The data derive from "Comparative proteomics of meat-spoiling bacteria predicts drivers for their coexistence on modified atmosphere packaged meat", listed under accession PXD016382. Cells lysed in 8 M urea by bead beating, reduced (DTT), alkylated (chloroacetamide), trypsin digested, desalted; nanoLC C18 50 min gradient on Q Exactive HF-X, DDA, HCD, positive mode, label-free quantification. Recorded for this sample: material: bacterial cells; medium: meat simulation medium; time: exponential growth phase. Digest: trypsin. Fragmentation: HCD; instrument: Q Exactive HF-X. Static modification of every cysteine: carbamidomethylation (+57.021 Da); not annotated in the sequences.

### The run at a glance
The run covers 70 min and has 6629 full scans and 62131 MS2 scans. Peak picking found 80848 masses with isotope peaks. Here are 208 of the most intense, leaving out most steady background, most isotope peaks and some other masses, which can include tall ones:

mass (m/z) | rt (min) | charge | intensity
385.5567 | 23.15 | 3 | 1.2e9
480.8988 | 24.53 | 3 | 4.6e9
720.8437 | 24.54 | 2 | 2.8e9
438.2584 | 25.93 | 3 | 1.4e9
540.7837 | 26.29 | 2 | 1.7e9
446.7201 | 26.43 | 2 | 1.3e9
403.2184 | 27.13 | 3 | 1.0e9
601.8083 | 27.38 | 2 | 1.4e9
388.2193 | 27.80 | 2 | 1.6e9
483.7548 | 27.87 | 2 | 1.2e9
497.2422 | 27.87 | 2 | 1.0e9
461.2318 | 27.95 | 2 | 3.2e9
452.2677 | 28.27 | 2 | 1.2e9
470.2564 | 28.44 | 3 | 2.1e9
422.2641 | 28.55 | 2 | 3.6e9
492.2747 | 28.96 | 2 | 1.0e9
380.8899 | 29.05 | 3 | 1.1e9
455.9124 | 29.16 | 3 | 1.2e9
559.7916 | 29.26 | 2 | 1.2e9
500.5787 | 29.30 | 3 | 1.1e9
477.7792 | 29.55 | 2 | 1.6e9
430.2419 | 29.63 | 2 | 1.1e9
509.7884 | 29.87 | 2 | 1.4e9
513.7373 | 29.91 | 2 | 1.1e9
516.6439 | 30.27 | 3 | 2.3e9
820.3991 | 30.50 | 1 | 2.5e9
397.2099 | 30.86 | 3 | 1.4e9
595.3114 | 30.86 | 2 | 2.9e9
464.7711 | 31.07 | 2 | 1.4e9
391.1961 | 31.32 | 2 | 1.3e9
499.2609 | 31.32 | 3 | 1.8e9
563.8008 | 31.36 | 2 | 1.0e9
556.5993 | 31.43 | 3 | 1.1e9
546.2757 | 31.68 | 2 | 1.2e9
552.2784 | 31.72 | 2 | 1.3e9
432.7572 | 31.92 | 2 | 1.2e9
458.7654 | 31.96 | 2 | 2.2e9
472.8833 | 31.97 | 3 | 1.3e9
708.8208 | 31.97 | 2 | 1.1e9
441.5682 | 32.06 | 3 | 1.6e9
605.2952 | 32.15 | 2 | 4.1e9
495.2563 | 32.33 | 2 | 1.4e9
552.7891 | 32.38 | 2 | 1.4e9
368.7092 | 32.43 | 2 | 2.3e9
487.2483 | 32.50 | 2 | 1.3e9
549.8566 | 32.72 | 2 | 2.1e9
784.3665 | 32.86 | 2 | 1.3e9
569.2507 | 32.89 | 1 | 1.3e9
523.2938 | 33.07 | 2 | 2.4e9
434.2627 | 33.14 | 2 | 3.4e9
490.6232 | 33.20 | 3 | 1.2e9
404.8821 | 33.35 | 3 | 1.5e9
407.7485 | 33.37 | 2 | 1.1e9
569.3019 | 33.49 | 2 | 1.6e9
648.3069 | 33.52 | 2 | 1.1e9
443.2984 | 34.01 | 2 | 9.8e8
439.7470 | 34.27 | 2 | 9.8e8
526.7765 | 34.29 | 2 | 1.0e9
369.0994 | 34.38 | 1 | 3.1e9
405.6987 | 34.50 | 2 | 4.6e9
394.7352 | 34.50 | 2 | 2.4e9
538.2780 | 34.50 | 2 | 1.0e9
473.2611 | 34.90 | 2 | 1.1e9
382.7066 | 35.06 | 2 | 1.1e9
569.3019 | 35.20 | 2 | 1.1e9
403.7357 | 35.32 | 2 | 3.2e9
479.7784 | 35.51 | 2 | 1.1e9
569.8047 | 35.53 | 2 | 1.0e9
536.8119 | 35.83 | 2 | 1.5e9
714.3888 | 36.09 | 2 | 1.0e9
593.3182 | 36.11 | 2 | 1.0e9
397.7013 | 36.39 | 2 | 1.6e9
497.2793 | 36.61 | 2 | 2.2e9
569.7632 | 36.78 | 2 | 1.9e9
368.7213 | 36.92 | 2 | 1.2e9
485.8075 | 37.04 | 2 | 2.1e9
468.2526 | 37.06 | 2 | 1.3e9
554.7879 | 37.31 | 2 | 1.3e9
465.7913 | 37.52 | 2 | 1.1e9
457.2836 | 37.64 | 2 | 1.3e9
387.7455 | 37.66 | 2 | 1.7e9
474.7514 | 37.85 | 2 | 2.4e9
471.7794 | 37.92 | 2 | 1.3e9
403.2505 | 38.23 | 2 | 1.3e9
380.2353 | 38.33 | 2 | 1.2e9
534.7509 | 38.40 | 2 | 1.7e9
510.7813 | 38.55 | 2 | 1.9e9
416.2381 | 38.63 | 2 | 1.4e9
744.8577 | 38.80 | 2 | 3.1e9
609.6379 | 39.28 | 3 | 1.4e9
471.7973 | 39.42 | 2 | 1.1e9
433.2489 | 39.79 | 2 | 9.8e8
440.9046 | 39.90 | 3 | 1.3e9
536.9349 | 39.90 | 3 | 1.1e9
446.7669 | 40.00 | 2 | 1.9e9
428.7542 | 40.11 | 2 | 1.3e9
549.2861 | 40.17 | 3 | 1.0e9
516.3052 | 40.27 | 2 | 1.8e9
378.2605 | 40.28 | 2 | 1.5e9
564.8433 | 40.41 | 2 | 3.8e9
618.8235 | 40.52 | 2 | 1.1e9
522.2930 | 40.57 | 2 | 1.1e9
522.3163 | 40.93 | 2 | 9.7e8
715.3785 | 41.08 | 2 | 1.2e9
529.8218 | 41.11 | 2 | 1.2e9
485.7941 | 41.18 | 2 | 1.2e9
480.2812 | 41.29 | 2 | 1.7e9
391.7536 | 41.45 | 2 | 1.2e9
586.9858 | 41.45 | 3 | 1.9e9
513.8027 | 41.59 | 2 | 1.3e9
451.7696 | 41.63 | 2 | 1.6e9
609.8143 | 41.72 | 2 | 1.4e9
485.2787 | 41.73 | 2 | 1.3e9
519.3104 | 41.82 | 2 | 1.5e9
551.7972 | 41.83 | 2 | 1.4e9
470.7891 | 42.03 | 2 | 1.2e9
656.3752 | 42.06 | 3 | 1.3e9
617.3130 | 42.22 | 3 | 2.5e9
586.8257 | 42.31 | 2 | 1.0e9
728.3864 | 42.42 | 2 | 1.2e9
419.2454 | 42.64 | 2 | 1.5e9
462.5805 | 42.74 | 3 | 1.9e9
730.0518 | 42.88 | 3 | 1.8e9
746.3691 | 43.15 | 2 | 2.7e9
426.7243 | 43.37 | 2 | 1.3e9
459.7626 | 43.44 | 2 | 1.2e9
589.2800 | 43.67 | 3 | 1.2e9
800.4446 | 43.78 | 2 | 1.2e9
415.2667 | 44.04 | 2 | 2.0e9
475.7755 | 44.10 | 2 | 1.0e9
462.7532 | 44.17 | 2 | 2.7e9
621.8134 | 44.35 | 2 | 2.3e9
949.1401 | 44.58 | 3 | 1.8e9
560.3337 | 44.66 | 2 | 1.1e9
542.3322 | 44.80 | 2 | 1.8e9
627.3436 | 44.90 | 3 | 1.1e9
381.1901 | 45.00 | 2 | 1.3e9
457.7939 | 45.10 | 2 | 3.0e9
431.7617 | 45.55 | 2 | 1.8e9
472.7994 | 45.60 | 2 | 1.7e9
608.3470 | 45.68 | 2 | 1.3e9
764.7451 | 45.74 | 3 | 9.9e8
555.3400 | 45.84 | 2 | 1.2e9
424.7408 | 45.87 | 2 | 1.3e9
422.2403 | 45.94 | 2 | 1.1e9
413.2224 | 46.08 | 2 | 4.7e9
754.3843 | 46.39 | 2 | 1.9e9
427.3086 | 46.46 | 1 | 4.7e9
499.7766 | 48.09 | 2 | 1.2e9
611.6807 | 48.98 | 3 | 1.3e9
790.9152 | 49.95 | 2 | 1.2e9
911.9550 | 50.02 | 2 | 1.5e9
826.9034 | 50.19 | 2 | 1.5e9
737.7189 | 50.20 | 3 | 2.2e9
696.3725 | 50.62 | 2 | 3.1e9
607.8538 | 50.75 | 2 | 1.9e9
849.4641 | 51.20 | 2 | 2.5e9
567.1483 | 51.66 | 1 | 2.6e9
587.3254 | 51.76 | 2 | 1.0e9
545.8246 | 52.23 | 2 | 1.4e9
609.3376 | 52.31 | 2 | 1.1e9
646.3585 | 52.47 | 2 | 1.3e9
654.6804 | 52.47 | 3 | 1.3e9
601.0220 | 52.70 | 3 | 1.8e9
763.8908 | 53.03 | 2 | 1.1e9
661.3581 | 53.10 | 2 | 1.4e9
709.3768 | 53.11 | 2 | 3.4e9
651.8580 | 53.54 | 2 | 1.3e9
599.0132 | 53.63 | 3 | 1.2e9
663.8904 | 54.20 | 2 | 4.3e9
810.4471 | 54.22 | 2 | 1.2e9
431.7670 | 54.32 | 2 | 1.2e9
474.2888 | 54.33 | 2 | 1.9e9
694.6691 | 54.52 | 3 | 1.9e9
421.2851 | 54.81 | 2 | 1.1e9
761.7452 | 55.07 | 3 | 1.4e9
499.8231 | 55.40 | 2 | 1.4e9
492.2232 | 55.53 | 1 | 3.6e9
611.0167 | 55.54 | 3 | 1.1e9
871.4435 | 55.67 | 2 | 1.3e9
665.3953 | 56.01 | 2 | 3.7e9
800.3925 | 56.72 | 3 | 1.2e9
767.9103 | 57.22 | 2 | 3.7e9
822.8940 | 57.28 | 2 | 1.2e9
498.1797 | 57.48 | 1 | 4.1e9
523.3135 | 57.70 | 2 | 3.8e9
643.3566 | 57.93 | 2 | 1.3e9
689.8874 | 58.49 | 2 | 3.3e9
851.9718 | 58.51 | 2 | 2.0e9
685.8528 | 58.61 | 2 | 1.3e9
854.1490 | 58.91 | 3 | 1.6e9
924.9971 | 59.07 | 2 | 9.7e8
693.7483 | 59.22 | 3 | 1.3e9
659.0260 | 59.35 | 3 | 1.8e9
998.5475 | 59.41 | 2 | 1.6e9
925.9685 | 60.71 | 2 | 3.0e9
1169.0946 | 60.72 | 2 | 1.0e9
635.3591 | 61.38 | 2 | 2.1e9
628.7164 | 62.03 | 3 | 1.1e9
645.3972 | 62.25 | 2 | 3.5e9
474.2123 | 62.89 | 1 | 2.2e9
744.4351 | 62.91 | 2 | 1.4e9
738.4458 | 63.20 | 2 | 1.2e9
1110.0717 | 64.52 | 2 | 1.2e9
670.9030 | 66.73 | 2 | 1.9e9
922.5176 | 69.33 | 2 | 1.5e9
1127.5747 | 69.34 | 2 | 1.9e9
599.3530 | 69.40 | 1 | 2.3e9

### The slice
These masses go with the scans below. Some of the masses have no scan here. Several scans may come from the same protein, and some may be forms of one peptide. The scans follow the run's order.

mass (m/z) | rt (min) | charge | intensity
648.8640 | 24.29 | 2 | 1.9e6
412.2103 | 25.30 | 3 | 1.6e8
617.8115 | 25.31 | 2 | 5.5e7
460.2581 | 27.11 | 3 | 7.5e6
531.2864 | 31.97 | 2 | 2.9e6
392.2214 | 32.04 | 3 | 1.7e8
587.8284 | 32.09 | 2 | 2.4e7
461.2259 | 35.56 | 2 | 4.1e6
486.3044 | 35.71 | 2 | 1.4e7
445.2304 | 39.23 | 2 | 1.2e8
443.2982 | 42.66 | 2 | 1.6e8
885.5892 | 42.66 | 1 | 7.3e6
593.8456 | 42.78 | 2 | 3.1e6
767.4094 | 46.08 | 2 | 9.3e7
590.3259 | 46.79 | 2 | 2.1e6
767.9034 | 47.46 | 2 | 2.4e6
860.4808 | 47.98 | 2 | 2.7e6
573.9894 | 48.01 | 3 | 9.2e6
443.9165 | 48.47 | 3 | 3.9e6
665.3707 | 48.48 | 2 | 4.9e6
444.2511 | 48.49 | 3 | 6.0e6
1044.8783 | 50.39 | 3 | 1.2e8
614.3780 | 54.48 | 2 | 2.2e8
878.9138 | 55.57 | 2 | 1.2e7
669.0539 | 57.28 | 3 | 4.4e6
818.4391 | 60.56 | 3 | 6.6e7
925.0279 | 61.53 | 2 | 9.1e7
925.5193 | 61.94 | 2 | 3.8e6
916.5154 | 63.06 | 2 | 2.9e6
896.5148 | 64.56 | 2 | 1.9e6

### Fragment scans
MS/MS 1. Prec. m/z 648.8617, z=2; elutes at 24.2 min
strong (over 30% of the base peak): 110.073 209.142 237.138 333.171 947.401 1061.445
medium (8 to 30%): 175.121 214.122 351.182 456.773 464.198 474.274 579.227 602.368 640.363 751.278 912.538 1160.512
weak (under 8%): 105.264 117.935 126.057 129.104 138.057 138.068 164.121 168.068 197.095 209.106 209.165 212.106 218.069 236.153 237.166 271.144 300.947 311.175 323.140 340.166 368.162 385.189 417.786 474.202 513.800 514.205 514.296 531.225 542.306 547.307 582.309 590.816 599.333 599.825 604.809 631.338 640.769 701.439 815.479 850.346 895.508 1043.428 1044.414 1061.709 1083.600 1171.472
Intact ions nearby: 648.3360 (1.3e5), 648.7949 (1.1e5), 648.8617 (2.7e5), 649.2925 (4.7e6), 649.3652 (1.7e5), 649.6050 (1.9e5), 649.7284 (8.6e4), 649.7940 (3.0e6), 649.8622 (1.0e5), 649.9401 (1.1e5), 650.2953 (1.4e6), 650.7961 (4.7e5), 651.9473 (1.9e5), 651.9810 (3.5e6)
Candidates:
  VNGNPNVKPTTR (99%)
From: Catabolite control protein A (ccpA, A0AAW9K3S8)
Fragment matches:
- 175.121: y1
- 197.095: b2-NH3
- 214.122: b2
- 271.144: b3
- 368.162: b4-NH3
- 385.189: b4
- 456.773: y8(2+)
- 474.274: y4
- 513.800: y9(2+)
- 542.306: y10(2+)
- 590.816: y11-NH3(2+)
- 599.333: y11(2+)
- 602.368: y5
- 701.439: y6
- 815.479: y7
- 895.508: y8-NH3
- 912.538: y8
- 1083.600: y10

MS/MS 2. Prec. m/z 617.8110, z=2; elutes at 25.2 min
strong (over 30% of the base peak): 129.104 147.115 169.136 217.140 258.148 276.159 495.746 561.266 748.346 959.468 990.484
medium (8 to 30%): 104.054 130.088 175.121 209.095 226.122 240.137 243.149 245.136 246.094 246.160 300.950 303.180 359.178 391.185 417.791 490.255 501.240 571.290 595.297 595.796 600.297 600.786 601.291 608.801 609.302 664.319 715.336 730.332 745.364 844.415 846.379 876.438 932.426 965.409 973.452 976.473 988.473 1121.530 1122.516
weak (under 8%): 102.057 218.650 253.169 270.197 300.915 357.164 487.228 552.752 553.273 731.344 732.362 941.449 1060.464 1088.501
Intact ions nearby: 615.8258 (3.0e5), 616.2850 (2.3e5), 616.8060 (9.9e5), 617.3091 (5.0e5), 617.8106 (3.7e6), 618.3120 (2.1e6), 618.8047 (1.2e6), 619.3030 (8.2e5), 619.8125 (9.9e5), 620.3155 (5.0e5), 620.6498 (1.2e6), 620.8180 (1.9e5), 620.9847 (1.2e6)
Candidates:
  LMNKEEVDEK (99%)
From: Catabolite control protein A (ccpA, A0AAW9K3S8)
Fragment matches:
- 102.057: immonium E
- 104.054: immonium M
- 129.104: y1-H2O
- 130.088: y1-NH3
- 147.115: y1
- 217.140: a2
- 243.149: internal NK
- 245.136: b2
- 246.094: internal MN
- 258.148: y2-H2O
- 276.159: y2
- 359.178: b3
- 391.185: y3
- 487.228: y8-NH3(2+)
- 490.255: y4
- 495.746: y8(2+)
- 552.752: y9-NH3(2+)
- 561.266: y9(2+)
- 601.291: y5-H2O
- 608.801: parent-H2O(2+)
- 609.302: parent-NH3(2+)
- 730.332: y6-H2O
- 745.364: b6
- 748.346: y6
- 876.438: y7
- 941.449: b8-H2O
- 959.468: b8
- 973.452: y8-NH3
- 990.484: y8
- 1088.501: b9
- 1121.530: y9
Probably mixed in: LRGEDTMEQR (2+), giving y1 175.121, b2 270.197, y2 303.180, b5 571.290, y5 664.319, b8 932.426, y8 965.409

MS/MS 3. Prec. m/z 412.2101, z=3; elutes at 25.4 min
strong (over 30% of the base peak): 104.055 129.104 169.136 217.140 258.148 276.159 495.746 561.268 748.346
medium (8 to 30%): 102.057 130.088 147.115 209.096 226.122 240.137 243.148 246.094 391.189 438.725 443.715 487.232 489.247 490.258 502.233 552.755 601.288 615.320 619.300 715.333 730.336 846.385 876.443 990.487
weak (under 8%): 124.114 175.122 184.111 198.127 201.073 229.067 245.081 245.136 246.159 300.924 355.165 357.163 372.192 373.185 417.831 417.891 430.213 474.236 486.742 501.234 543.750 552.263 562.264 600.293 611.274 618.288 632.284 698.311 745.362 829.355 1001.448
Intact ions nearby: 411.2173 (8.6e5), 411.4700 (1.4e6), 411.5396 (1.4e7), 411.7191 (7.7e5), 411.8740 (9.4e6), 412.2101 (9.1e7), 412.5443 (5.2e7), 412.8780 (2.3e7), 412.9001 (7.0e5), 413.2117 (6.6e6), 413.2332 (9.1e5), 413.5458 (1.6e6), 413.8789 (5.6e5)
Same neutral mass as scan 2, at another charge and at about the same time. The peaks in common include that scan's y2, y3, y4, y6, y7, y8, y8(2+) and y9(2+).
Candidates:
  LMNKEEVDEK (99%)
From: Catabolite control protein A (ccpA, A0AAW9K3S8)
Fragment matches:
- 102.057: immonium E
- 104.055: immonium M
- 129.104: y1-H2O
- 130.088: y1-NH3
- 147.115: y1
- 217.140: a2
- 243.148: internal NK
- 245.081: internal DE
- 245.136: b2
- 246.094: internal MN
- 258.148: y2-H2O
- 276.159: y2
- 372.192: internal NKE
- 373.185: b6(2+)
- 391.189: y3
- 430.213: y7-NH3(2+)
- 438.725: y7(2+)
- 486.742: y8-H2O(2+)
- 487.232: y8-NH3(2+)
- 490.258: y4
- 495.746: y8(2+)
- 501.234: internal NKEE
- 552.263: y9-H2O(2+)
- 552.755: y9-NH3(2+)
- 561.268: y9(2+)
- 601.288: y5-H2O
- 619.300: y5
- 730.336: y6-H2O
- 745.362: b6
- 748.346: y6
- 876.443: y7
- 990.487: y8

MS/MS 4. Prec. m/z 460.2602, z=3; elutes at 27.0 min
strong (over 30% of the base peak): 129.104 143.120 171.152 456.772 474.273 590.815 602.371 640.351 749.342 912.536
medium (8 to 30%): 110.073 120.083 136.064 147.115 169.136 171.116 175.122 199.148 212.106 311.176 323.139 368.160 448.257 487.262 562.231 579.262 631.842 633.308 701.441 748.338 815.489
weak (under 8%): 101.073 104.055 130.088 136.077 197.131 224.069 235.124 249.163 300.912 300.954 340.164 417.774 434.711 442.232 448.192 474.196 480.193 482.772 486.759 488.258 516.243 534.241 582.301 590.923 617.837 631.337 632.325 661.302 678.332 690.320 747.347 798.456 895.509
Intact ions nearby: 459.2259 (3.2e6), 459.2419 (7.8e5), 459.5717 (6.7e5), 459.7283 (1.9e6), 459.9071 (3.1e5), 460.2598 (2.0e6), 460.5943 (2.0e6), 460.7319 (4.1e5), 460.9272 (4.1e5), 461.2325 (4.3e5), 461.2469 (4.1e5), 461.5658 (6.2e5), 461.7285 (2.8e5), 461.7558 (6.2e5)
Candidates:
  VVN[Ammonia-loss]GNPNVKPTTR (35%)
  VVNGN[Ammonia-loss]PNVKPTTR (35%)
The doubt is over which residue is modified.
From: Catabolite control protein A (ccpA, A0AAW9K3S8), if the peptide is right
Fragment matches (first sequence):
- 171.152: a2
- 175.122: y1
- 199.148: b2
- 212.106: internal NP
- 311.176: internal PNV
- 368.160: internal VN[Ammonia-loss]GN
- 448.257: y8-NH3(2+)
- 456.772: y8(2+)
- 474.273: y4
- 582.301: y11-NH3(2+)
- 590.815: y11(2+)
- 602.371: y5
- 631.842: y12-NH3(2+)
- 640.351: y12(2+)
- 661.302: b7-NH3
- 678.332: b7
- 701.441: y6
- 798.456: y7-NH3
- 815.489: y7
- 895.509: y8-NH3
- 912.536: y8

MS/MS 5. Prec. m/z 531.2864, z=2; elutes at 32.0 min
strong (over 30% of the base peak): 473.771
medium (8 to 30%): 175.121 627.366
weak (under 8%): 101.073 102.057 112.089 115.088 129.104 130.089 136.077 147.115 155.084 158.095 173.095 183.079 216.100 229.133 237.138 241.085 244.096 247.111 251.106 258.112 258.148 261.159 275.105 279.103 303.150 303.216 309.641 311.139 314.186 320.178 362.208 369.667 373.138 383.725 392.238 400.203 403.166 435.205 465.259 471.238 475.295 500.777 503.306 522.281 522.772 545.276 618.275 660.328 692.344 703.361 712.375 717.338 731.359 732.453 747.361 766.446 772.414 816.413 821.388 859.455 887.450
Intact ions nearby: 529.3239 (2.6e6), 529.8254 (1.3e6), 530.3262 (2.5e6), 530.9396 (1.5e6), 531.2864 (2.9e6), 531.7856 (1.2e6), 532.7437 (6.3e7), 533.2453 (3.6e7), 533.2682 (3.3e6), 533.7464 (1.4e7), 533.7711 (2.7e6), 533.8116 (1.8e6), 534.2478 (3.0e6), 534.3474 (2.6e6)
Candidates:
  DYRPNAVAR (99%)
From: Catabolite control protein A (ccpA, A0AAW9K3S8)
Fragment matches:
- 112.089: immonium R-NH3
- 136.077: immonium Y
- 158.095: y1-NH3
- 175.121: y1
- 229.133: y2-NH3
- 251.106: a2
- 279.103: b2
- 314.186: y6(2+)
- 320.178: internal YR
- 383.725: y7-NH3(2+)
- 392.238: y7(2+)
- 435.205: b3
- 465.259: y8-NH3(2+)
- 473.771: y8(2+)
- 522.281: parent-H2O(2+)
- 522.772: parent-NH3(2+)
- 627.366: y6
- 717.338: b6
- 766.446: y7-NH3
- 816.413: b7
- 859.455: a8
- 887.450: b8

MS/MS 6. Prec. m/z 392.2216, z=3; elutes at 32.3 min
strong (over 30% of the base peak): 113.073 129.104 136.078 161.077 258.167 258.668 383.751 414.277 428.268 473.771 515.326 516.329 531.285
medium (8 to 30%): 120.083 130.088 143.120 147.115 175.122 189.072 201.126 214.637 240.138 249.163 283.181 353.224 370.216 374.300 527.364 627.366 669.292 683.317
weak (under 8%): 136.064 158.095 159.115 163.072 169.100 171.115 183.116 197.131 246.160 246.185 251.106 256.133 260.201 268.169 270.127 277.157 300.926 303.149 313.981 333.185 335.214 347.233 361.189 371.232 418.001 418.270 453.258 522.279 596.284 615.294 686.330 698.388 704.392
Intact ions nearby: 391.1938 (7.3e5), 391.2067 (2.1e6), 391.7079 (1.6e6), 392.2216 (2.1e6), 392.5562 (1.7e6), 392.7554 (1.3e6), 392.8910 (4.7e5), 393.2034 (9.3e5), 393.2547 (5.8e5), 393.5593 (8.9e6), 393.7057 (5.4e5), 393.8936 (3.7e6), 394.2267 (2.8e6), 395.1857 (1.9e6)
Relative to scan 5, the neutral mass is about 113.08 Da heavier. Recurring here: that scan's y1, y6 and y8(2+).
Candidates:
  LDYRPNAVAR (98%)
From: Catabolite control protein A (ccpA, A0AAW9K3S8)
Fragment matches:
- 136.078: immonium Y
- 158.095: y1-NH3
- 175.122: y1
- 201.126: a2
- 246.160: y2
- 473.771: y8(2+)
- 522.279: y9-H2O(2+)
- 531.285: y9(2+)
- 627.366: y6

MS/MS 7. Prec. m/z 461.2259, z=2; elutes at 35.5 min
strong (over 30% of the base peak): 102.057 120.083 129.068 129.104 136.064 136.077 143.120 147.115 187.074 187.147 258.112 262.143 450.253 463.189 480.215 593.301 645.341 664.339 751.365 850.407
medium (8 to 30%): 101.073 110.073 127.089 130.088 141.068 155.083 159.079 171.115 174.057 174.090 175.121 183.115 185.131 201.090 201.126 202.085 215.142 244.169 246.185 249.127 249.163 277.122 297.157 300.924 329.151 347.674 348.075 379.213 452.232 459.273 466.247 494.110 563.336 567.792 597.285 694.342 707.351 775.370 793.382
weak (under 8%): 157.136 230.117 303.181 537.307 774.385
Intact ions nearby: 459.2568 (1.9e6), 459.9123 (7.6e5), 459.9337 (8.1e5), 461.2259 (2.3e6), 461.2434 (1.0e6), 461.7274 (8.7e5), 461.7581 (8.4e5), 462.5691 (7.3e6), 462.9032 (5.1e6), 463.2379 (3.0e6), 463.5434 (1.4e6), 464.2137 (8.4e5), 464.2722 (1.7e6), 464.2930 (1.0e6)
Candidates:
  AGEALW[Dioxidation]DK (90%)
From: Catabolite control protein A (ccpA, A0AAW9K3S8)
Fragment matches:
- 101.073: a2
- 102.057: immonium E
- 129.068: b2
- 129.104: y1-H2O
- 130.088: y1-NH3
- 147.115: y1
- 230.117: a3
- 258.112: b3
- 262.143: y2
- 297.157: y4(2+)
- 329.151: b4
- 463.189: y3-NH3
- 480.215: y3
- 593.301: y4
- 664.339: y5
- 775.370: y6-H2O
- 793.382: y6
- 850.407: y7

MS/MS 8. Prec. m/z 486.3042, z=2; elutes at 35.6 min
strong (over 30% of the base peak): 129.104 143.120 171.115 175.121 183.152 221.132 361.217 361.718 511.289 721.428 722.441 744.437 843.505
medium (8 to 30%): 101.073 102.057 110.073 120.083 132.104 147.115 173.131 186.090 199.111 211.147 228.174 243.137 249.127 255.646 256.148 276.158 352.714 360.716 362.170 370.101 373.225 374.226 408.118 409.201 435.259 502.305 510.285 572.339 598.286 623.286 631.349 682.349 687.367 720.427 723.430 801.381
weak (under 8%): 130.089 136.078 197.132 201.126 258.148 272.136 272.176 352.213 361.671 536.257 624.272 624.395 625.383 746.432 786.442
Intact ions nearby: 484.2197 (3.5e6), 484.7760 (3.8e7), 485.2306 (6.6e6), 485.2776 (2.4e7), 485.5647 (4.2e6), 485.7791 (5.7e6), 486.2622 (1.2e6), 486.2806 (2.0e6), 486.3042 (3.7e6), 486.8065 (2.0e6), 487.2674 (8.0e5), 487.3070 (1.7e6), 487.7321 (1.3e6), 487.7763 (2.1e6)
Candidates:
  KVLEVIDR (99%)
From: Catabolite control protein A (ccpA, A0AAW9K3S8)
Fragment matches:
- 102.057: immonium E
- 175.121: y1
- 211.147: b2-NH3
- 228.174: b2
- 272.136: y2-H2O
- 502.305: y4
- 631.349: y5
- 744.437: y6
- 843.505: y7

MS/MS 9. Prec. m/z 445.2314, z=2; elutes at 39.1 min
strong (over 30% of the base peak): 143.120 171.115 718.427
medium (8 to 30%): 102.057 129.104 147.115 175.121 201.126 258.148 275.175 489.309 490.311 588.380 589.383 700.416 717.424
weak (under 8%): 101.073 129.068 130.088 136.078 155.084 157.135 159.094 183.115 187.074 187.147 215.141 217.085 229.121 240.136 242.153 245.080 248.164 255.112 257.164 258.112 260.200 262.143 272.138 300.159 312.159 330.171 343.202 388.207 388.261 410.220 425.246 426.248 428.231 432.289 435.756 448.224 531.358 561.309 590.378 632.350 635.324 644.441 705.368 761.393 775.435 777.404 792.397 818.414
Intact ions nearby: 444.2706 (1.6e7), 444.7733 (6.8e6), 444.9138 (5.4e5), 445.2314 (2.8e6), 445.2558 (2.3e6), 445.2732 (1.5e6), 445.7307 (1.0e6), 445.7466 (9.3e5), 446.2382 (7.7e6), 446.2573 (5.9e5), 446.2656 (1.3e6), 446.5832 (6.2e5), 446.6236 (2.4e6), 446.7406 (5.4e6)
Relative to scan 7, the neutral mass is about 31.99 Da lighter. The peaks in common include scan 7's b2, b3, y1 and y2. Moved by the same mass: scan 7's y3 to 448.224, y4 to 561.309, y5 to 632.350, y6 to 761.393, y7 to 818.414.
Candidates:
  AGEALWDK (90%)
From: Catabolite control protein A (ccpA, A0AAW9K3S8)
Fragment matches:
- 101.073: a2
- 102.057: immonium E
- 129.068: b2
- 129.104: y1-H2O
- 130.088: y1-NH3
- 147.115: y1
- 159.094: immonium W
- 258.112: b3
- 262.143: y2
- 448.224: y3
- 561.309: y4
- 632.350: y5
- 761.393: y6
- 818.414: y7
Probably mixed in: GLEVTIQK (2+), giving b2 171.115, y2 275.175, b3 300.159, y3 388.261, y4 489.309, y5 588.380, y6 717.424

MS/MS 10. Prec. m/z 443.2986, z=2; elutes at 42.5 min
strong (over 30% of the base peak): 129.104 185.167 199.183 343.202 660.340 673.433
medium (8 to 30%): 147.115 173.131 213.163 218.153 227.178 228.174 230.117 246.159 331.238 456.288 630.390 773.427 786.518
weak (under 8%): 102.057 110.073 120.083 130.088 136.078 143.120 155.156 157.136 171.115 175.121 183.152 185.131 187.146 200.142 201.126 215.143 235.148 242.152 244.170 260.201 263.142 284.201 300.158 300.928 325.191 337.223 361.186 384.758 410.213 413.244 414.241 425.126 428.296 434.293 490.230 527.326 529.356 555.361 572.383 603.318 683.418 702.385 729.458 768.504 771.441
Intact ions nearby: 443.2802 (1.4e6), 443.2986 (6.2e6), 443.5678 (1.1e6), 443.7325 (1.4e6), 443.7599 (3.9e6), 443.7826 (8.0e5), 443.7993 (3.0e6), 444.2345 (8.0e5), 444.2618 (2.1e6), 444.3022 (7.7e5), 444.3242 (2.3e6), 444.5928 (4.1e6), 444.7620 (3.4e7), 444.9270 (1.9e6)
Candidates:
  VITQLIAK (99%)
From: Catabolite control protein A (ccpA, A0AAW9K3S8)
Fragment matches:
- 129.104: y1-H2O
- 130.088: y1-NH3
- 147.115: y1
- 185.167: a2
- 200.142: y2-H2O
- 201.126: y2-NH3
- 213.163: b2
- 218.153: y2
- 325.191: internal ITQ-H2O
- 331.238: y3
- 337.223: y6(2+)
- 343.202: internal ITQ
- 384.758: y7-H2O(2+)
- 434.293: parent-H2O(2+)
- 456.288: internal ITQL
- 555.361: b5
- 572.383: y5
- 673.433: y6
- 768.504: y7-H2O
- 786.518: y7

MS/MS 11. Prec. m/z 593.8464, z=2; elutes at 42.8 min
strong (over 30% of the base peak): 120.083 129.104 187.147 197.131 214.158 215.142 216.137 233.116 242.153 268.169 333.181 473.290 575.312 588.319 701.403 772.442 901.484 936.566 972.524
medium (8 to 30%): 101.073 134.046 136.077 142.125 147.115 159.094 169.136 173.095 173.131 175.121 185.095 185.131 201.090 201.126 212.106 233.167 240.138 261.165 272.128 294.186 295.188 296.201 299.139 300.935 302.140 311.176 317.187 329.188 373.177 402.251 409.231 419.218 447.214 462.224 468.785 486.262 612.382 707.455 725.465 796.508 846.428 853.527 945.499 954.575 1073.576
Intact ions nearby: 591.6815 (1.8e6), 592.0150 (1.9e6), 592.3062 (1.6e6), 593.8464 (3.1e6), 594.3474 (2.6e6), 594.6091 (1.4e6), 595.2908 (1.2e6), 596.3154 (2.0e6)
Candidates:
  SKTPVVLAGTVD (99%)
From: Catabolite control protein A (ccpA, A0AAW9K3S8)
Fragment matches:
- 134.046: y1
- 216.137: b2
- 233.116: y2
- 317.187: b3
- 373.177: y4-H2O
- 462.224: y5
- 468.785: b10-H2O(2+)
- 575.312: y6
- 612.382: b6
- 707.455: b7-H2O
- 725.465: b7
- 796.508: b8
- 853.527: b9
- 936.566: b10-H2O
- 954.575: b10

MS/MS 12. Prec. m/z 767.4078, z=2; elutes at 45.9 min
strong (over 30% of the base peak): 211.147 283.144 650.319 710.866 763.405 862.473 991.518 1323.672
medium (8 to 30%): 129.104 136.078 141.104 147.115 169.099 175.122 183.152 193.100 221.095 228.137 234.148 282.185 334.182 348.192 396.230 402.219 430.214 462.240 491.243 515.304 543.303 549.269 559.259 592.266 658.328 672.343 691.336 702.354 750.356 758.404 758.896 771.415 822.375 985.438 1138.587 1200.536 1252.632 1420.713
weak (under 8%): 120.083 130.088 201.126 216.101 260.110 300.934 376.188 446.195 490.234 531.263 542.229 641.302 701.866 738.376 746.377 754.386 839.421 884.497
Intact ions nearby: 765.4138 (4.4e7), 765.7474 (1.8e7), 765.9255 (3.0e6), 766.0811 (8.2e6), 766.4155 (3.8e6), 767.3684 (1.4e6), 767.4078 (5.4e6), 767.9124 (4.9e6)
Candidates:
  IPANFEVITSNNSK (99%)
From: Catabolite control protein A (ccpA, A0AAW9K3S8)
Fragment matches:
- 120.083: immonium F
- 129.104: y1-H2O
- 130.088: y1-NH3
- 141.104: internal PA-CO
- 147.115: y1
- 169.099: internal PA
- 183.152: a2
- 211.147: b2
- 234.148: y2
- 282.185: b3
- 283.144: internal PAN
- 348.192: y3
- 396.230: b4
- 430.214: internal PANF
- 462.240: y4
- 490.234: internal NFEV
- 515.304: a5
- 531.263: y5-H2O
- 543.303: b5
- 549.269: y5
- 559.259: internal PANFE
- 650.319: y6
- 658.328: internal PANFEV
- 672.343: b6
- 701.866: y13-H2O(2+)
- 702.354: y13-NH3(2+)
- 710.866: y13(2+)
- 746.377: y7-NH3
- 754.386: b7-NH3
- 758.404: parent-H2O(2+)
- 758.896: parent-NH3(2+)
- 763.405: y7
- 771.415: b7
- 862.473: y8
- 884.497: b8
- 991.518: y9
- 1138.587: y10
- 1252.632: y11
- 1323.672: y12
- 1420.713: y13
Probably mixed in: GYLSQYMVTDNDK (2+), giving b2 221.095, b3 334.182, y3 376.188, y5 592.266, y6 691.336, y7 822.375, y8 985.438, y10 1200.536

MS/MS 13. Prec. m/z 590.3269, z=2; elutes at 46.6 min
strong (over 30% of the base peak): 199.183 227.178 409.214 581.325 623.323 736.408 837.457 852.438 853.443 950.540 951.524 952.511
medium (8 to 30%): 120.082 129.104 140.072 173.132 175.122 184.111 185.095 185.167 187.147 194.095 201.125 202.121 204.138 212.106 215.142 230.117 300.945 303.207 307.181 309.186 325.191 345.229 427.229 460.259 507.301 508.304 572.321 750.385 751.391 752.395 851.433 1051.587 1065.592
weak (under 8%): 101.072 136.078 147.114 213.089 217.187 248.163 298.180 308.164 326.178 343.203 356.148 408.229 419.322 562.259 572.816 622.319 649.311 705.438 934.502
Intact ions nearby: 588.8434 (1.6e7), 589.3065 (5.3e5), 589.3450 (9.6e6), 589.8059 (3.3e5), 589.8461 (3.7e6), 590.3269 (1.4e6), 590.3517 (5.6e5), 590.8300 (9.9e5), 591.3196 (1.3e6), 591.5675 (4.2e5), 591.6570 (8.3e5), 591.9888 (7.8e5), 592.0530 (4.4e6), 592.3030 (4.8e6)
Candidates:
  QTITIYDVAR (90%)
From: Catabolite control protein A (ccpA, A0AAW9K3S8)
Fragment matches:
- 101.072: a1
- 136.078: immonium Y
- 175.122: y1
- 202.121: a2
- 212.106: b2-H2O
- 213.089: b2-NH3
- 230.117: b2
- 325.191: b3-H2O
- 326.178: b3-NH3
- 343.203: b3
- 345.229: y3
- 427.229: b4-NH3
- 460.259: y4
- 581.325: parent-H2O(2+)
- 623.323: y5
- 736.408: y6
- 837.457: y7
- 934.502: b8
- 950.540: y8
- 1051.587: y9

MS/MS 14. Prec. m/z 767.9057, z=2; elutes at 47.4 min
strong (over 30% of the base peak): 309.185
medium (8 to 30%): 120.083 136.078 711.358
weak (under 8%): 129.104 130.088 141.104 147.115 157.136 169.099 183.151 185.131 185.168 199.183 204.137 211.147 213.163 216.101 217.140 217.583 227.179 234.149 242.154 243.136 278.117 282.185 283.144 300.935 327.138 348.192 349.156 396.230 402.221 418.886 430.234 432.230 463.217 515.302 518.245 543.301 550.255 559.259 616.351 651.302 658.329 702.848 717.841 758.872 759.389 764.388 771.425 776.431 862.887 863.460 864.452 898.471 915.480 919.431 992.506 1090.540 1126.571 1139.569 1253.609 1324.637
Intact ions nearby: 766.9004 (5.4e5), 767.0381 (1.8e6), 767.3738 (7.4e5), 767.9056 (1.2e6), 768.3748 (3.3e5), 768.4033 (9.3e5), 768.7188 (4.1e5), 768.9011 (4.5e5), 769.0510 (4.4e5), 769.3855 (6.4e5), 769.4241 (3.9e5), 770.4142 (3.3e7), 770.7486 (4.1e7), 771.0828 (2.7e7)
Compared with scan 12, the neutral mass is about 1.00 Da heavier. The peaks in common include that scan's b2, b3, b4, b5, b7, y1, y2 and y3. Moved by the same mass: scan 12's y5 to 550.255, y6 to 651.302, y7 to 764.388, y8 to 863.460, y9 to 992.506.
Candidates:
  IPANFEVITSN[Deamidated]NSK (95%)
From: Catabolite control protein A (ccpA, A0AAW9K3S8)
Fragment matches:
- 120.083: immonium F
- 129.104: y1-H2O
- 130.088: y1-NH3
- 147.115: y1
- 183.151: a2
- 211.147: b2
- 234.149: y2
- 282.185: b3
- 283.144: internal PAN
- 348.192: y3
- 396.230: b4
- 432.230: y8(2+)
- 463.217: y4
- 515.302: a5
- 543.301: b5
- 550.255: y5
- 559.259: internal PANFE
- 651.302: y6
- 658.329: internal PANFEV
- 702.848: y13-NH3(2+)
- 711.358: y13(2+)
- 759.389: parent-NH3(2+)
- 764.388: y7
- 771.425: b7
- 863.460: y8
- 992.506: y9
- 1139.569: y10
- 1253.609: y11
- 1324.637: y12

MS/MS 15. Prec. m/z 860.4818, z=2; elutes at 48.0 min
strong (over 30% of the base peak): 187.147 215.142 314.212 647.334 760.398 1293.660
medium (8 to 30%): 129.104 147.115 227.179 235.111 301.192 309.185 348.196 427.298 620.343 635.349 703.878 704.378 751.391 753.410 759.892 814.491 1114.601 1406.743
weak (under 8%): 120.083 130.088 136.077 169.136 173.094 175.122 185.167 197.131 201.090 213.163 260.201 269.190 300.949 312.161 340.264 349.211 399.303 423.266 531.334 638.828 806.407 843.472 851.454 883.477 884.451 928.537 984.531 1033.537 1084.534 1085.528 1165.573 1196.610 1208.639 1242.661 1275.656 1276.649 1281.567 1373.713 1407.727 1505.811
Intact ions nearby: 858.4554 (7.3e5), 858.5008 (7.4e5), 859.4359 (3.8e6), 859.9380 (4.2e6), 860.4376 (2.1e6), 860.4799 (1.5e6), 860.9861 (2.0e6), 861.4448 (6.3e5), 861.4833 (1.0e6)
Candidates:
  TIVLPYNIADRDTTK (99%)
From: Catabolite control protein A (ccpA, A0AAW9K3S8)
Fragment matches:
- 129.104: y1-H2O
- 130.088: y1-NH3
- 136.077: immonium Y
- 147.115: y1
- 185.167: internal IV-CO
- 187.147: a2
- 197.131: b2-H2O
- 213.163: internal IV
- 215.142: b2
- 314.212: b3
- 349.211: y3
- 399.303: a4
- 427.298: b4
- 620.343: y5
- 638.828: y11-NH3(2+)
- 647.334: y11(2+)
- 703.878: y12(2+)
- 704.378: y12(2+) M+1
- 753.410: y13(2+)
- 806.407: y7
- 1033.537: y9
- 1196.610: y10
- 1275.656: y11-H2O
- 1276.649: y11-NH3
- 1293.660: y11
- 1406.743: y12
- 1505.811: y13

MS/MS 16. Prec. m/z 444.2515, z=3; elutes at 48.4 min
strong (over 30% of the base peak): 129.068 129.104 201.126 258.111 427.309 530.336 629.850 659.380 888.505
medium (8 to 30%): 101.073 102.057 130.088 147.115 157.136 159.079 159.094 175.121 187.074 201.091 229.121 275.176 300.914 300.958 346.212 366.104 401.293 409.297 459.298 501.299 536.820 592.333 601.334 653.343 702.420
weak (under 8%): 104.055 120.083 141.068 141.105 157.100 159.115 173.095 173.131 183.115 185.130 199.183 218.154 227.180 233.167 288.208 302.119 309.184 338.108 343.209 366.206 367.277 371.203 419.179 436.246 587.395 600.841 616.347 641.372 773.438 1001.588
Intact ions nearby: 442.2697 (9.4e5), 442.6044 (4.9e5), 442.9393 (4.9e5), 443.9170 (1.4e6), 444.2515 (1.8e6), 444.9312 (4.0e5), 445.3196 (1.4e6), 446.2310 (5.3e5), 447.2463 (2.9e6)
Candidates:
  AGEALWDKLAGAK picked at isotope +1 (99%)
From: Catabolite control protein A (ccpA, A0AAW9K3S8)
Fragment matches:
- 101.073: a2
- 102.057: immonium E
- 129.068: b2
- 129.104: y1-H2O
- 130.088: y1-NH3
- 147.115: y1
- 157.136: internal AL-CO
- 159.079: internal GE-CO
- 159.094: immonium W
- 173.095: internal EA-CO
- 185.130: internal AL
- 187.074: internal GE
- 201.091: internal EA
- 201.126: y2-NH3
- 218.154: y2
- 258.111: b3
- 275.176: y3
- 302.119: internal WD
- 346.212: y4
- 436.246: y8-NH3(2+)
- 459.298: y5
- 501.299: y9(2+)
- 536.820: y10(2+)
- 587.395: y6
- 592.333: y11-H2O(2+)
- 601.334: y11(2+)
- 629.850: y12(2+)
- 702.420: y7
- 888.505: y8
- 1001.588: y9

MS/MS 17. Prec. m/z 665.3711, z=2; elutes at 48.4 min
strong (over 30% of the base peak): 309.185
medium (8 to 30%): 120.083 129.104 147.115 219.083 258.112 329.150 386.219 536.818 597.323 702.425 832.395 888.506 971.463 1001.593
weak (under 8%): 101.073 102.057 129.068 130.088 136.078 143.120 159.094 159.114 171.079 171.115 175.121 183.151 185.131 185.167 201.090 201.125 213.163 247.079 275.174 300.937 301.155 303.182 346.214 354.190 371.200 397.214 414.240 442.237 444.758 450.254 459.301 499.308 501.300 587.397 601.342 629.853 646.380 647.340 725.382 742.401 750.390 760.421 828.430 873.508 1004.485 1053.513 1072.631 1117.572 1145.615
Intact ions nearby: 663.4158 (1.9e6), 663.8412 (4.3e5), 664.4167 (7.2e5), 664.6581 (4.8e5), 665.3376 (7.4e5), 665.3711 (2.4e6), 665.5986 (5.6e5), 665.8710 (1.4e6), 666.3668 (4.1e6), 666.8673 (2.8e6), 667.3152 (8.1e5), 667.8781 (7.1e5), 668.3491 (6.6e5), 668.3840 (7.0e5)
Compared with scan 9, the neutral mass is about 440.28 Da heavier. Recurring here: scan 9's b2, b3 and y1. Moved by the same mass: that scan's y2 to 702.425 (y7 here), y3 to 888.506 (y8 here), y4 to 1001.593 (y9 here), y5 to 1072.631 (y10 here).
Candidates:
  AGEALWDKLAGAK (99%)
From: Catabolite control protein A (ccpA, A0AAW9K3S8)
Fragment matches:
- 101.073: a2
- 102.057: immonium E
- 129.068: b2
- 129.104: y1-H2O
- 130.088: y1-NH3
- 147.115: y1
- 159.094: immonium W
- 201.125: y2-NH3
- 258.112: b3
- 275.174: y3
- 329.150: b4
- 346.214: y4
- 371.200: internal GEAL
- 414.240: a5
- 442.237: b5
- 444.758: y8(2+)
- 459.301: y5
- 501.300: y9(2+)
- 536.818: y10(2+)
- 587.397: y6
- 601.342: y11(2+)
- 629.853: y12(2+)
- 702.425: y7
- 888.506: y8
- 1001.593: y9
- 1072.631: y10
Probably mixed in: SVNGTLNFIPNR (2+), giving y1 175.121, b3 301.155, y3 386.219, y4 499.308, y5 646.380, y6 760.421, y7 873.508

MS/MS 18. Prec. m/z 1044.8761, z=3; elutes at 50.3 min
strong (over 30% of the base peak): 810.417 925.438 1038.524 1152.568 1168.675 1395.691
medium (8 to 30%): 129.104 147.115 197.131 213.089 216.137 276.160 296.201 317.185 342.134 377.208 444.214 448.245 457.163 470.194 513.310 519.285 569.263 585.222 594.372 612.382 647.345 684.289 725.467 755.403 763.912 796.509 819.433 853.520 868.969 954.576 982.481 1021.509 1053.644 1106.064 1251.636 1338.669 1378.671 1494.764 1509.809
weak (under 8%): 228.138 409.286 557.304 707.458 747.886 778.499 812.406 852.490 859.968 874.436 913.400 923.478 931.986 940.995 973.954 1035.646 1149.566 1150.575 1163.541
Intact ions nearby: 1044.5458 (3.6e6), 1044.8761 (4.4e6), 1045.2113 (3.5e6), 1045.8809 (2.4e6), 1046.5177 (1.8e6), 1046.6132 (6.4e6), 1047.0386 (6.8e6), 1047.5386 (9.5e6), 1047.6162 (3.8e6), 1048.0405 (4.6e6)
Candidates:
  SKTPVVLAGTVDPDEQVGSVNIDYQAATEK picked at isotope +1 (99%)
From: Catabolite control protein A (ccpA, A0AAW9K3S8)
Fragment matches:
- 129.104: y1-H2O
- 147.115: y1
- 197.131: internal PV
- 213.089: internal DP
- 216.137: b2
- 228.138: internal QV
- 276.160: y2
- 296.201: internal PVV
- 317.185: b3
- 342.134: internal PDE
- 377.208: y3
- 409.286: internal PVVL
- 448.245: y4
- 457.163: internal DPDE
- 470.194: internal PDEQ
- 513.310: b5
- 519.285: y5
- 569.263: internal PDEQV
- 594.372: b6-H2O
- 612.382: b6
- 647.345: y6
- 707.458: b7-H2O
- 725.467: b7
- 747.886: y14(2+)
- 755.403: b15(2+)
- 778.499: b8-H2O
- 796.509: b8
- 810.417: y7
- 819.433: b16(2+)
- 853.520: b9
- 859.968: b17-H2O(2+)
- 868.969: b17(2+)
- 925.438: y8
- 931.986: b19-H2O(2+)
- 940.995: b19(2+)
- 954.576: b10
- 982.481: y18(2+)
- 1038.524: y9
- 1053.644: b11
- 1152.568: y10
- 1168.675: b12
- 1251.636: y11
- 1338.669: y12
- 1378.671: y13-NH3
- 1395.691: y13
- 1494.764: y14
- 1509.809: b15

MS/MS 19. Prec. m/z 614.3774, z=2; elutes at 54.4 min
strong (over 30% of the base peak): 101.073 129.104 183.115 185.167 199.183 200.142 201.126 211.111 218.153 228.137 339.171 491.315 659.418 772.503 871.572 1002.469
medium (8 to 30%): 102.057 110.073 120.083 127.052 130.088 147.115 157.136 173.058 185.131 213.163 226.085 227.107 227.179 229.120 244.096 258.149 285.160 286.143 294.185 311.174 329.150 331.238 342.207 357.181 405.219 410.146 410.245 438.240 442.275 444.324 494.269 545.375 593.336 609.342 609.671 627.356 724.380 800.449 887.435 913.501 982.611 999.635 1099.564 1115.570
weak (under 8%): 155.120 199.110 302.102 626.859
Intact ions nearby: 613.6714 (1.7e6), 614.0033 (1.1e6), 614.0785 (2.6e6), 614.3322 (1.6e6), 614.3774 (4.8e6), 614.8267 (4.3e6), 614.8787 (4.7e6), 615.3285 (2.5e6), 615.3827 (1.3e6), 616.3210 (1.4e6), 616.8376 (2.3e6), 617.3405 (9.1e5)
Candidates:
  EVQVLNTLLAK (99%)
From: Catabolite control protein A (ccpA, A0AAW9K3S8)
Fragment matches:
- 101.073: immonium Q
- 102.057: a1
- 129.104: y1-H2O
- 130.088: y1-NH3
- 147.115: y1
- 157.136: internal LA-CO
- 185.131: internal LA
- 185.167: internal VL-CO
- 200.142: y2-H2O
- 201.126: a2
- 211.111: b2-H2O
- 213.163: internal VL
- 218.153: y2
- 228.137: internal VQ
- 229.120: b2
- 331.238: y3
- 339.171: b3-H2O
- 357.181: b3
- 438.240: b4-H2O
- 442.275: internal LNTL
- 444.324: y4
- 491.315: y9-H2O(2+)
- 545.375: y5
- 659.418: y6
- 772.503: y7
- 871.572: y8
- 982.611: y9-NH3
- 999.635: y9
Probably mixed in: IIDYMVAEFK (2+), giving b2 227.179, y2 294.185, b3 342.207, y4 494.269, y5 593.336, y6 724.380, y8 1002.469

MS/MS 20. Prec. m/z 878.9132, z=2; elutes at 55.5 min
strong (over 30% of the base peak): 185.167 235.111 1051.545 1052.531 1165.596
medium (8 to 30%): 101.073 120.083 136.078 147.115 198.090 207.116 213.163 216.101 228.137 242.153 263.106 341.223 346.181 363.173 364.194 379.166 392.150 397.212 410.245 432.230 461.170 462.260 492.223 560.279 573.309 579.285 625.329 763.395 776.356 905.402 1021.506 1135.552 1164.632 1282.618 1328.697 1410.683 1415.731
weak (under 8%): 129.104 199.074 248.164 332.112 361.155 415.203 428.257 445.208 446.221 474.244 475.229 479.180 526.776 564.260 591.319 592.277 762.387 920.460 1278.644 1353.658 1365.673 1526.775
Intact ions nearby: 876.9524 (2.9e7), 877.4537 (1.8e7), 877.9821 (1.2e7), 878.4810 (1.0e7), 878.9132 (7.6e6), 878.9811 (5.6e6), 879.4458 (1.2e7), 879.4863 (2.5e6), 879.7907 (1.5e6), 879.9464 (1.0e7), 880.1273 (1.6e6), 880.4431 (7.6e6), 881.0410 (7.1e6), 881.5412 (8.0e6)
Candidates:
  FDESLIFESEYSYK (99%)
From: Catabolite control protein A (ccpA, A0AAW9K3S8)
Fragment matches:
- 120.083: immonium F
- 129.104: y1-H2O
- 136.078: immonium Y
- 147.115: y1
- 235.111: a2
- 263.106: b2
- 332.112: internal DES
- 392.150: b3
- 397.212: y3
- 461.170: b4-H2O
- 479.180: b4
- 560.279: y4
- 776.356: y6
- 905.402: y7
- 1278.644: y10
- 1365.673: y11
Probably mixed in: IVQSYLPSEIYSLDK (2+), giving b2 213.163, b3 341.223, b4 428.257, y4 462.260, b5 591.319, y5 625.329, y9 1051.545, y10 1164.632

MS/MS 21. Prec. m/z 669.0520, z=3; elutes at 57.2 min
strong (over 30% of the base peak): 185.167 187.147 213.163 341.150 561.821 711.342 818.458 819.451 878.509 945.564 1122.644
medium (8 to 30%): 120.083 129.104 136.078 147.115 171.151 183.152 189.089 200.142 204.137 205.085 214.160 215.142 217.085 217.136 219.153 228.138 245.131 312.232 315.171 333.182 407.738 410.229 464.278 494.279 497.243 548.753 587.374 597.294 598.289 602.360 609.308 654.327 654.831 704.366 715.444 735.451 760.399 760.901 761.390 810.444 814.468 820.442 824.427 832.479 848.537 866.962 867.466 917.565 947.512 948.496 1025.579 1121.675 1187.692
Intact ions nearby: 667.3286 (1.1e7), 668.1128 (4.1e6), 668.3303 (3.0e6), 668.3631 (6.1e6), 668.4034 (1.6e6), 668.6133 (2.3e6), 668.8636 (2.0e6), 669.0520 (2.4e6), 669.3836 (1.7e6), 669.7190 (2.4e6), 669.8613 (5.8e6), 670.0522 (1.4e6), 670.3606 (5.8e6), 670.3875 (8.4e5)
Candidates:
  RVAFITGSLLEPINGVYR (85%)
From: Catabolite control protein A (ccpA, A0AAW9K3S8)
Fragment matches:
- 120.083: immonium F
- 136.078: immonium Y
- 407.738: b8-H2O(2+)
- 464.278: b9-H2O(2+)
- 494.279: y4
- 587.374: b5
- 814.468: b8-H2O
- 818.458: y7
- 832.479: b8
- 917.565: a9
- 945.564: b9
- 947.512: y8
- 1187.692: b11

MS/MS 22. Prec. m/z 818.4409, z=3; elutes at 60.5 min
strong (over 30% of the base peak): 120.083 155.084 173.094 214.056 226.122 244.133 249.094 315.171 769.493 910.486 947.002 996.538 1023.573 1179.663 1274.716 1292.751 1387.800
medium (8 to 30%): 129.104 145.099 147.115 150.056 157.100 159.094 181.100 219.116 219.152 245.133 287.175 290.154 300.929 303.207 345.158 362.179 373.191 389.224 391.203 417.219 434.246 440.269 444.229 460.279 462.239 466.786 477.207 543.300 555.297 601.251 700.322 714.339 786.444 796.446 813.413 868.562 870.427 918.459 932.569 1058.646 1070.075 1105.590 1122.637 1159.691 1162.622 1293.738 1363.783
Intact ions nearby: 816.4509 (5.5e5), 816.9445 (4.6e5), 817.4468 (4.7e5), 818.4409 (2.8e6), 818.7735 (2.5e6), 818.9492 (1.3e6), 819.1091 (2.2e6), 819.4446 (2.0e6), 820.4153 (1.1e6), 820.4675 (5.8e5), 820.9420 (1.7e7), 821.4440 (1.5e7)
Candidates:
  ATAAFVGDDELAIGVLNGAIDHGVK (99%)
From: Catabolite control protein A (ccpA, A0AAW9K3S8)
Fragment matches:
- 120.083: immonium F
- 129.104: y1-H2O
- 145.099: a2
- 147.115: y1
- 155.084: b2-H2O
- 157.100: internal VG
- 173.094: b2
- 219.116: internal AF
- 226.122: b3-H2O
- 244.133: b3
- 287.175: a4
- 290.154: internal AAF
- 303.207: y3
- 315.171: b4
- 389.224: internal AAFV
- 391.203: internal TAAF
- 434.246: a5
- 440.269: y4
- 444.229: b5-H2O
- 462.239: b5
- 543.300: b6-H2O
- 555.297: y5
- 796.446: y8
- 910.486: y9
- 947.002: y19(2+)
- 996.538: y20(2+)
- 1023.573: y10
- 1070.075: y21(2+)
- 1105.590: y22(2+)
- 1122.637: y11
- 1179.663: y12
- 1292.751: y13
- 1363.783: y14

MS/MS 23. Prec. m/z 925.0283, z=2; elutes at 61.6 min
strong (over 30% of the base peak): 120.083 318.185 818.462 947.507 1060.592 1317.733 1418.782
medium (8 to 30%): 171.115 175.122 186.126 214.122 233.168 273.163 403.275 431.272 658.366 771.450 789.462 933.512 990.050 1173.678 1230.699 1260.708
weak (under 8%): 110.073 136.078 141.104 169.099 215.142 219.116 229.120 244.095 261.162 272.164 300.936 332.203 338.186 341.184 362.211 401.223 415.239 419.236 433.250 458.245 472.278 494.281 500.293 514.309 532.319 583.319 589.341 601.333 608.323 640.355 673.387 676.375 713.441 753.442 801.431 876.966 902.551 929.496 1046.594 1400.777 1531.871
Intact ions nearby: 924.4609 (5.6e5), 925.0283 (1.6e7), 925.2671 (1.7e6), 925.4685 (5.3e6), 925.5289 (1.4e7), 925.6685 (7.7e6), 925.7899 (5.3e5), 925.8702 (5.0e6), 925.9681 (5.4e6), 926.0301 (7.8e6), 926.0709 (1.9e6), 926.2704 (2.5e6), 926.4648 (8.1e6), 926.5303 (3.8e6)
Compared with scan 21, this peptide measures about 156.09 Da lighter. The peaks in common include that scan's y4, y7 and y8. Shifted by that mass: scan 21's b5 to 431.272 (b4 here), b8 to 676.375 (b7 here), b9 to 789.462 (b8 here).
Candidates:
  VAFITGSLLEPINGVYR (99%)
From: Catabolite control protein A (ccpA, A0AAW9K3S8)
Fragment matches:
- 120.083: immonium F
- 136.078: immonium Y
- 171.115: b2
- 175.122: y1
- 215.142: internal IT
- 219.116: internal AF
- 233.168: internal FI-CO
- 261.162: internal FI
- 272.164: internal ITG
- 318.185: b3
- 332.203: internal AFI
- 338.186: y2
- 362.211: internal FIT
- 403.275: a4
- 419.236: internal FITG
- 431.272: b4
- 433.250: internal AFIT
- 494.281: y4
- 514.309: b5-H2O
- 532.319: b5
- 589.341: b6
- 608.323: y5
- 658.366: b7-H2O
- 676.375: b7
- 771.450: b8-H2O
- 789.462: b8
- 801.431: y7-NH3
- 818.462: y7
- 902.551: b9
- 929.496: y8-H2O
- 947.507: y8
- 1060.592: y9
- 1173.678: y10
- 1260.708: y11
- 1317.733: y12
- 1400.777: y13-H2O
- 1418.782: y13
- 1531.871: y14

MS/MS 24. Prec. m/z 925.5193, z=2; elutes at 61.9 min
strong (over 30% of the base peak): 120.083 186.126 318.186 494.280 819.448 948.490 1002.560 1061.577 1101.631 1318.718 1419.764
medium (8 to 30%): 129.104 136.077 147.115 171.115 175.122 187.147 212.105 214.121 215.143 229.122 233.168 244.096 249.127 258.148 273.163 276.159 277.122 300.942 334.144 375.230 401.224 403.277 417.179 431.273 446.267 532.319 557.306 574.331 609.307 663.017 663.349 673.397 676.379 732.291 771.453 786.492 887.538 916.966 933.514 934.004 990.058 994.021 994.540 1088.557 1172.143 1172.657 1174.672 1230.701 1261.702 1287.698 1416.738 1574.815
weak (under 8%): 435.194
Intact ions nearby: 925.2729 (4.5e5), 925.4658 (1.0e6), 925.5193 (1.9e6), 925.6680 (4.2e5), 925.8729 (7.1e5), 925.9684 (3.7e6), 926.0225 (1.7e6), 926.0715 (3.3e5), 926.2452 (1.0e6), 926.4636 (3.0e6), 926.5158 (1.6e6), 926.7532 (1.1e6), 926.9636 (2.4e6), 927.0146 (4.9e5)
Against scan 23, the neutral mass is about 0.98 Da heavier. Shared peaks include scan 23's b2, b3, b4, b5, b7, y1 and y4. Shifted by that mass: scan 23's y5 to 609.307, y7 to 819.448, y8 to 948.490, y9 to 1061.577, y10 to 1174.672.
Candidates:
  VAFITGSLLEPIN[Deamidated]GVYR (99%)
From: Catabolite control protein A (ccpA, A0AAW9K3S8)
Fragment matches:
- 120.083: immonium F
- 136.077: immonium Y
- 171.115: b2
- 175.122: y1
- 187.147: internal IT-CO
- 215.143: internal IT
- 229.122: internal IN[Deamidated]
- 258.148: internal GSL
- 318.186: b3
- 403.277: a4
- 431.273: b4
- 435.194: internal N[Deamidated]GVY
- 494.280: y4
- 532.319: b5
- 609.307: y5
- 676.379: b7
- 771.453: b8-H2O
- 819.448: y7
- 948.490: y8
- 1061.577: y9
- 1174.672: y10
- 1261.702: y11
- 1318.718: y12
- 1419.764: y13

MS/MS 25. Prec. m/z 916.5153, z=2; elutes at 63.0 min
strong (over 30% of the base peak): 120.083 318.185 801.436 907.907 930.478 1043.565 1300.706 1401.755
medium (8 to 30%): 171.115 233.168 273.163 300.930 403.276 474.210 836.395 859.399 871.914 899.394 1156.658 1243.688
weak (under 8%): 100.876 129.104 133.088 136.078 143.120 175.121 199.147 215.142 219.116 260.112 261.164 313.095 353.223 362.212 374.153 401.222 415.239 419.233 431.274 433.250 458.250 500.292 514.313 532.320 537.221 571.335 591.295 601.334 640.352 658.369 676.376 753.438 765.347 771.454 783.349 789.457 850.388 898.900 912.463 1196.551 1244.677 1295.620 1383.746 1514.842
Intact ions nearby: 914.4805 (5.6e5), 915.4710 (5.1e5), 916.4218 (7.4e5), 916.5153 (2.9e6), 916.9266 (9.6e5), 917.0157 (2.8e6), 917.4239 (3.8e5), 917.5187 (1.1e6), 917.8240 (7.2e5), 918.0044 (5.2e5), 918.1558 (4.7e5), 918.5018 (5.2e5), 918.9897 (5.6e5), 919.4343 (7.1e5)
Compared with scan 23, this peptide measures about 17.03 Da lighter. The peaks in common include that scan's b2, b3, b4, b5, b7, b8 and y1. Moved by the same mass: scan 23's y5 to 591.295, y7 to 801.436, y8 to 930.478, y9 to 1043.565, y10 to 1156.658.
Candidates:
  VAFITGSLLEPIN[Ammonia-loss]GVYR (70%)
From: Catabolite control protein A (ccpA, A0AAW9K3S8), if the peptide is right
Fragment matches:
- 120.083: immonium F
- 136.078: immonium Y
- 143.120: a2
- 171.115: b2
- 175.121: y1
- 215.142: internal IT
- 219.116: internal AF
- 233.168: internal FI-CO
- 261.164: internal FI
- 318.185: b3
- 362.212: internal FIT
- 403.276: a4
- 419.233: internal FITG
- 431.274: b4
- 433.250: internal AFIT
- 514.313: b5-H2O
- 532.320: b5
- 571.335: b6-H2O
- 591.295: y5
- 658.369: b7-H2O
- 676.376: b7
- 771.454: b8-H2O
- 789.457: b8
- 801.436: y7
- 912.463: y8-H2O
- 930.478: y8
- 1043.565: y9
- 1156.658: y10
- 1243.688: y11
- 1300.706: y12
- 1383.746: y13-H2O
- 1401.755: y13
- 1514.842: y14

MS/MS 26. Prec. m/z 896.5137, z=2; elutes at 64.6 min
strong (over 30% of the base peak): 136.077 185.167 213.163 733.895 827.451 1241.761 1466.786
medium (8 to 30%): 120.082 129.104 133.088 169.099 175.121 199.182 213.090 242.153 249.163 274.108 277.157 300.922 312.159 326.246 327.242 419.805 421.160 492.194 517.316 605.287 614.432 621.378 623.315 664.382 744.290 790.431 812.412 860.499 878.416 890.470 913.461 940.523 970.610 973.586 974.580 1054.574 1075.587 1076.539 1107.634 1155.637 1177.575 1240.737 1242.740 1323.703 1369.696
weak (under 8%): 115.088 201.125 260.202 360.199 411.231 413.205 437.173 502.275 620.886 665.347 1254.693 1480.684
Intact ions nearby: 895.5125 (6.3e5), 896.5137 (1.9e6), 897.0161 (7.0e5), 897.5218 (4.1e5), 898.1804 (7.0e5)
Candidates:
  VIIPDVTNLYFASLAR (99%)
From: Catabolite control protein A (ccpA, A0AAW9K3S8)
Fragment matches:
- 120.082: immonium F
- 136.077: immonium Y
- 175.121: y1
- 185.167: a2
- 201.125: internal VT
- 213.090: internal PD
- 213.163: b2
- 249.163: internal LY-CO
- 277.157: internal LY
- 312.159: internal PDV
- 326.246: b3
- 413.205: internal PDVT
- 517.316: y5
- 664.382: y6
- 733.895: y13(2+)
- 790.431: y14(2+)
- 827.451: y7
- 940.523: y8
- 1054.574: y9
- 1155.637: y10
- 1254.693: y11
- 1369.696: y12
- 1466.786: y13

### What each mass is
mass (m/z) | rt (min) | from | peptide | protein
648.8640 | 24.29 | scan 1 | VNGNPNVKPTTR | ccpA
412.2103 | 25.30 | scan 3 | LMNKEEVDEK | ccpA
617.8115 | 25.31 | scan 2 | LMNKEEVDEK | ccpA
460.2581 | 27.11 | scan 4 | VVN[Ammonia-loss]GNPNVKPTTR (only a guess) | ccpA, if the peptide is right
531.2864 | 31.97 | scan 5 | DYRPNAVAR | ccpA
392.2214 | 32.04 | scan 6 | LDYRPNAVAR | ccpA
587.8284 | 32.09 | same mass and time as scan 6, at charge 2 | LDYRPNAVAR | ccpA
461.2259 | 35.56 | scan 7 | AGEALW[Dioxidation]DK | ccpA
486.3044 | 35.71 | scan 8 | KVLEVIDR | ccpA
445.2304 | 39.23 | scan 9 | AGEALWDK | ccpA
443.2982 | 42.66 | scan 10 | VITQLIAK | ccpA
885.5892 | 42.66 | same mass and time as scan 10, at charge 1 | VITQLIAK | ccpA
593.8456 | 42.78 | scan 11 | SKTPVVLAGTVD | ccpA
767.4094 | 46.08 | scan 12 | IPANFEVITSNNSK | ccpA
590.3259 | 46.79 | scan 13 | QTITIYDVAR | ccpA
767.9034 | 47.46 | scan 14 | IPANFEVITSN[Deamidated]NSK | ccpA
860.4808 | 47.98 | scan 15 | TIVLPYNIADRDTTK | ccpA
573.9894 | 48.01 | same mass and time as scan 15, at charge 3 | TIVLPYNIADRDTTK | ccpA
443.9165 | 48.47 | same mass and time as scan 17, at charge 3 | AGEALWDKLAGAK | ccpA
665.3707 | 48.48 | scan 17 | AGEALWDKLAGAK | ccpA
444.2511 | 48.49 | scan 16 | AGEALWDKLAGAK picked at isotope +1 | ccpA
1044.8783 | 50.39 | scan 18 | SKTPVVLAGTVDPDEQVGSVNIDYQAATEK picked at isotope +1 | ccpA
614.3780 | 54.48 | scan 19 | EVQVLNTLLAK | ccpA
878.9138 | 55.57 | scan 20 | FDESLIFESEYSYK | ccpA
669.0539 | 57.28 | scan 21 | RVAFITGSLLEPINGVYR | ccpA
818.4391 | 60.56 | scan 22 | ATAAFVGDDELAIGVLNGAIDHGVK | ccpA
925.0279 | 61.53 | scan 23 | VAFITGSLLEPINGVYR | ccpA
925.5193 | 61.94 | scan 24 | VAFITGSLLEPIN[Deamidated]GVYR | ccpA
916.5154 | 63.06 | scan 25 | VAFITGSLLEPIN[Ammonia-loss]GVYR (uncertain) | ccpA, if the peptide is right
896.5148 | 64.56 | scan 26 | VIIPDVTNLYFASLAR | ccpA

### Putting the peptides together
- Scans 1, 2, 3, 5, 6, 7, 8, 9, 10, 11, 12, 13, 14, 15, 16, 17, 18, 19, 20, 21, 22, 23, 24 and 26: 19 peptides of Catabolite control protein A (ccpA, A0AAW9K3S8). These scans cover residues 4-13, 26-37, 39-56, 68-83, 108-118, 141-178, 182-199, 214-279 and 309-333 of its 334 residues. Scans 4 and 25 may belong here too.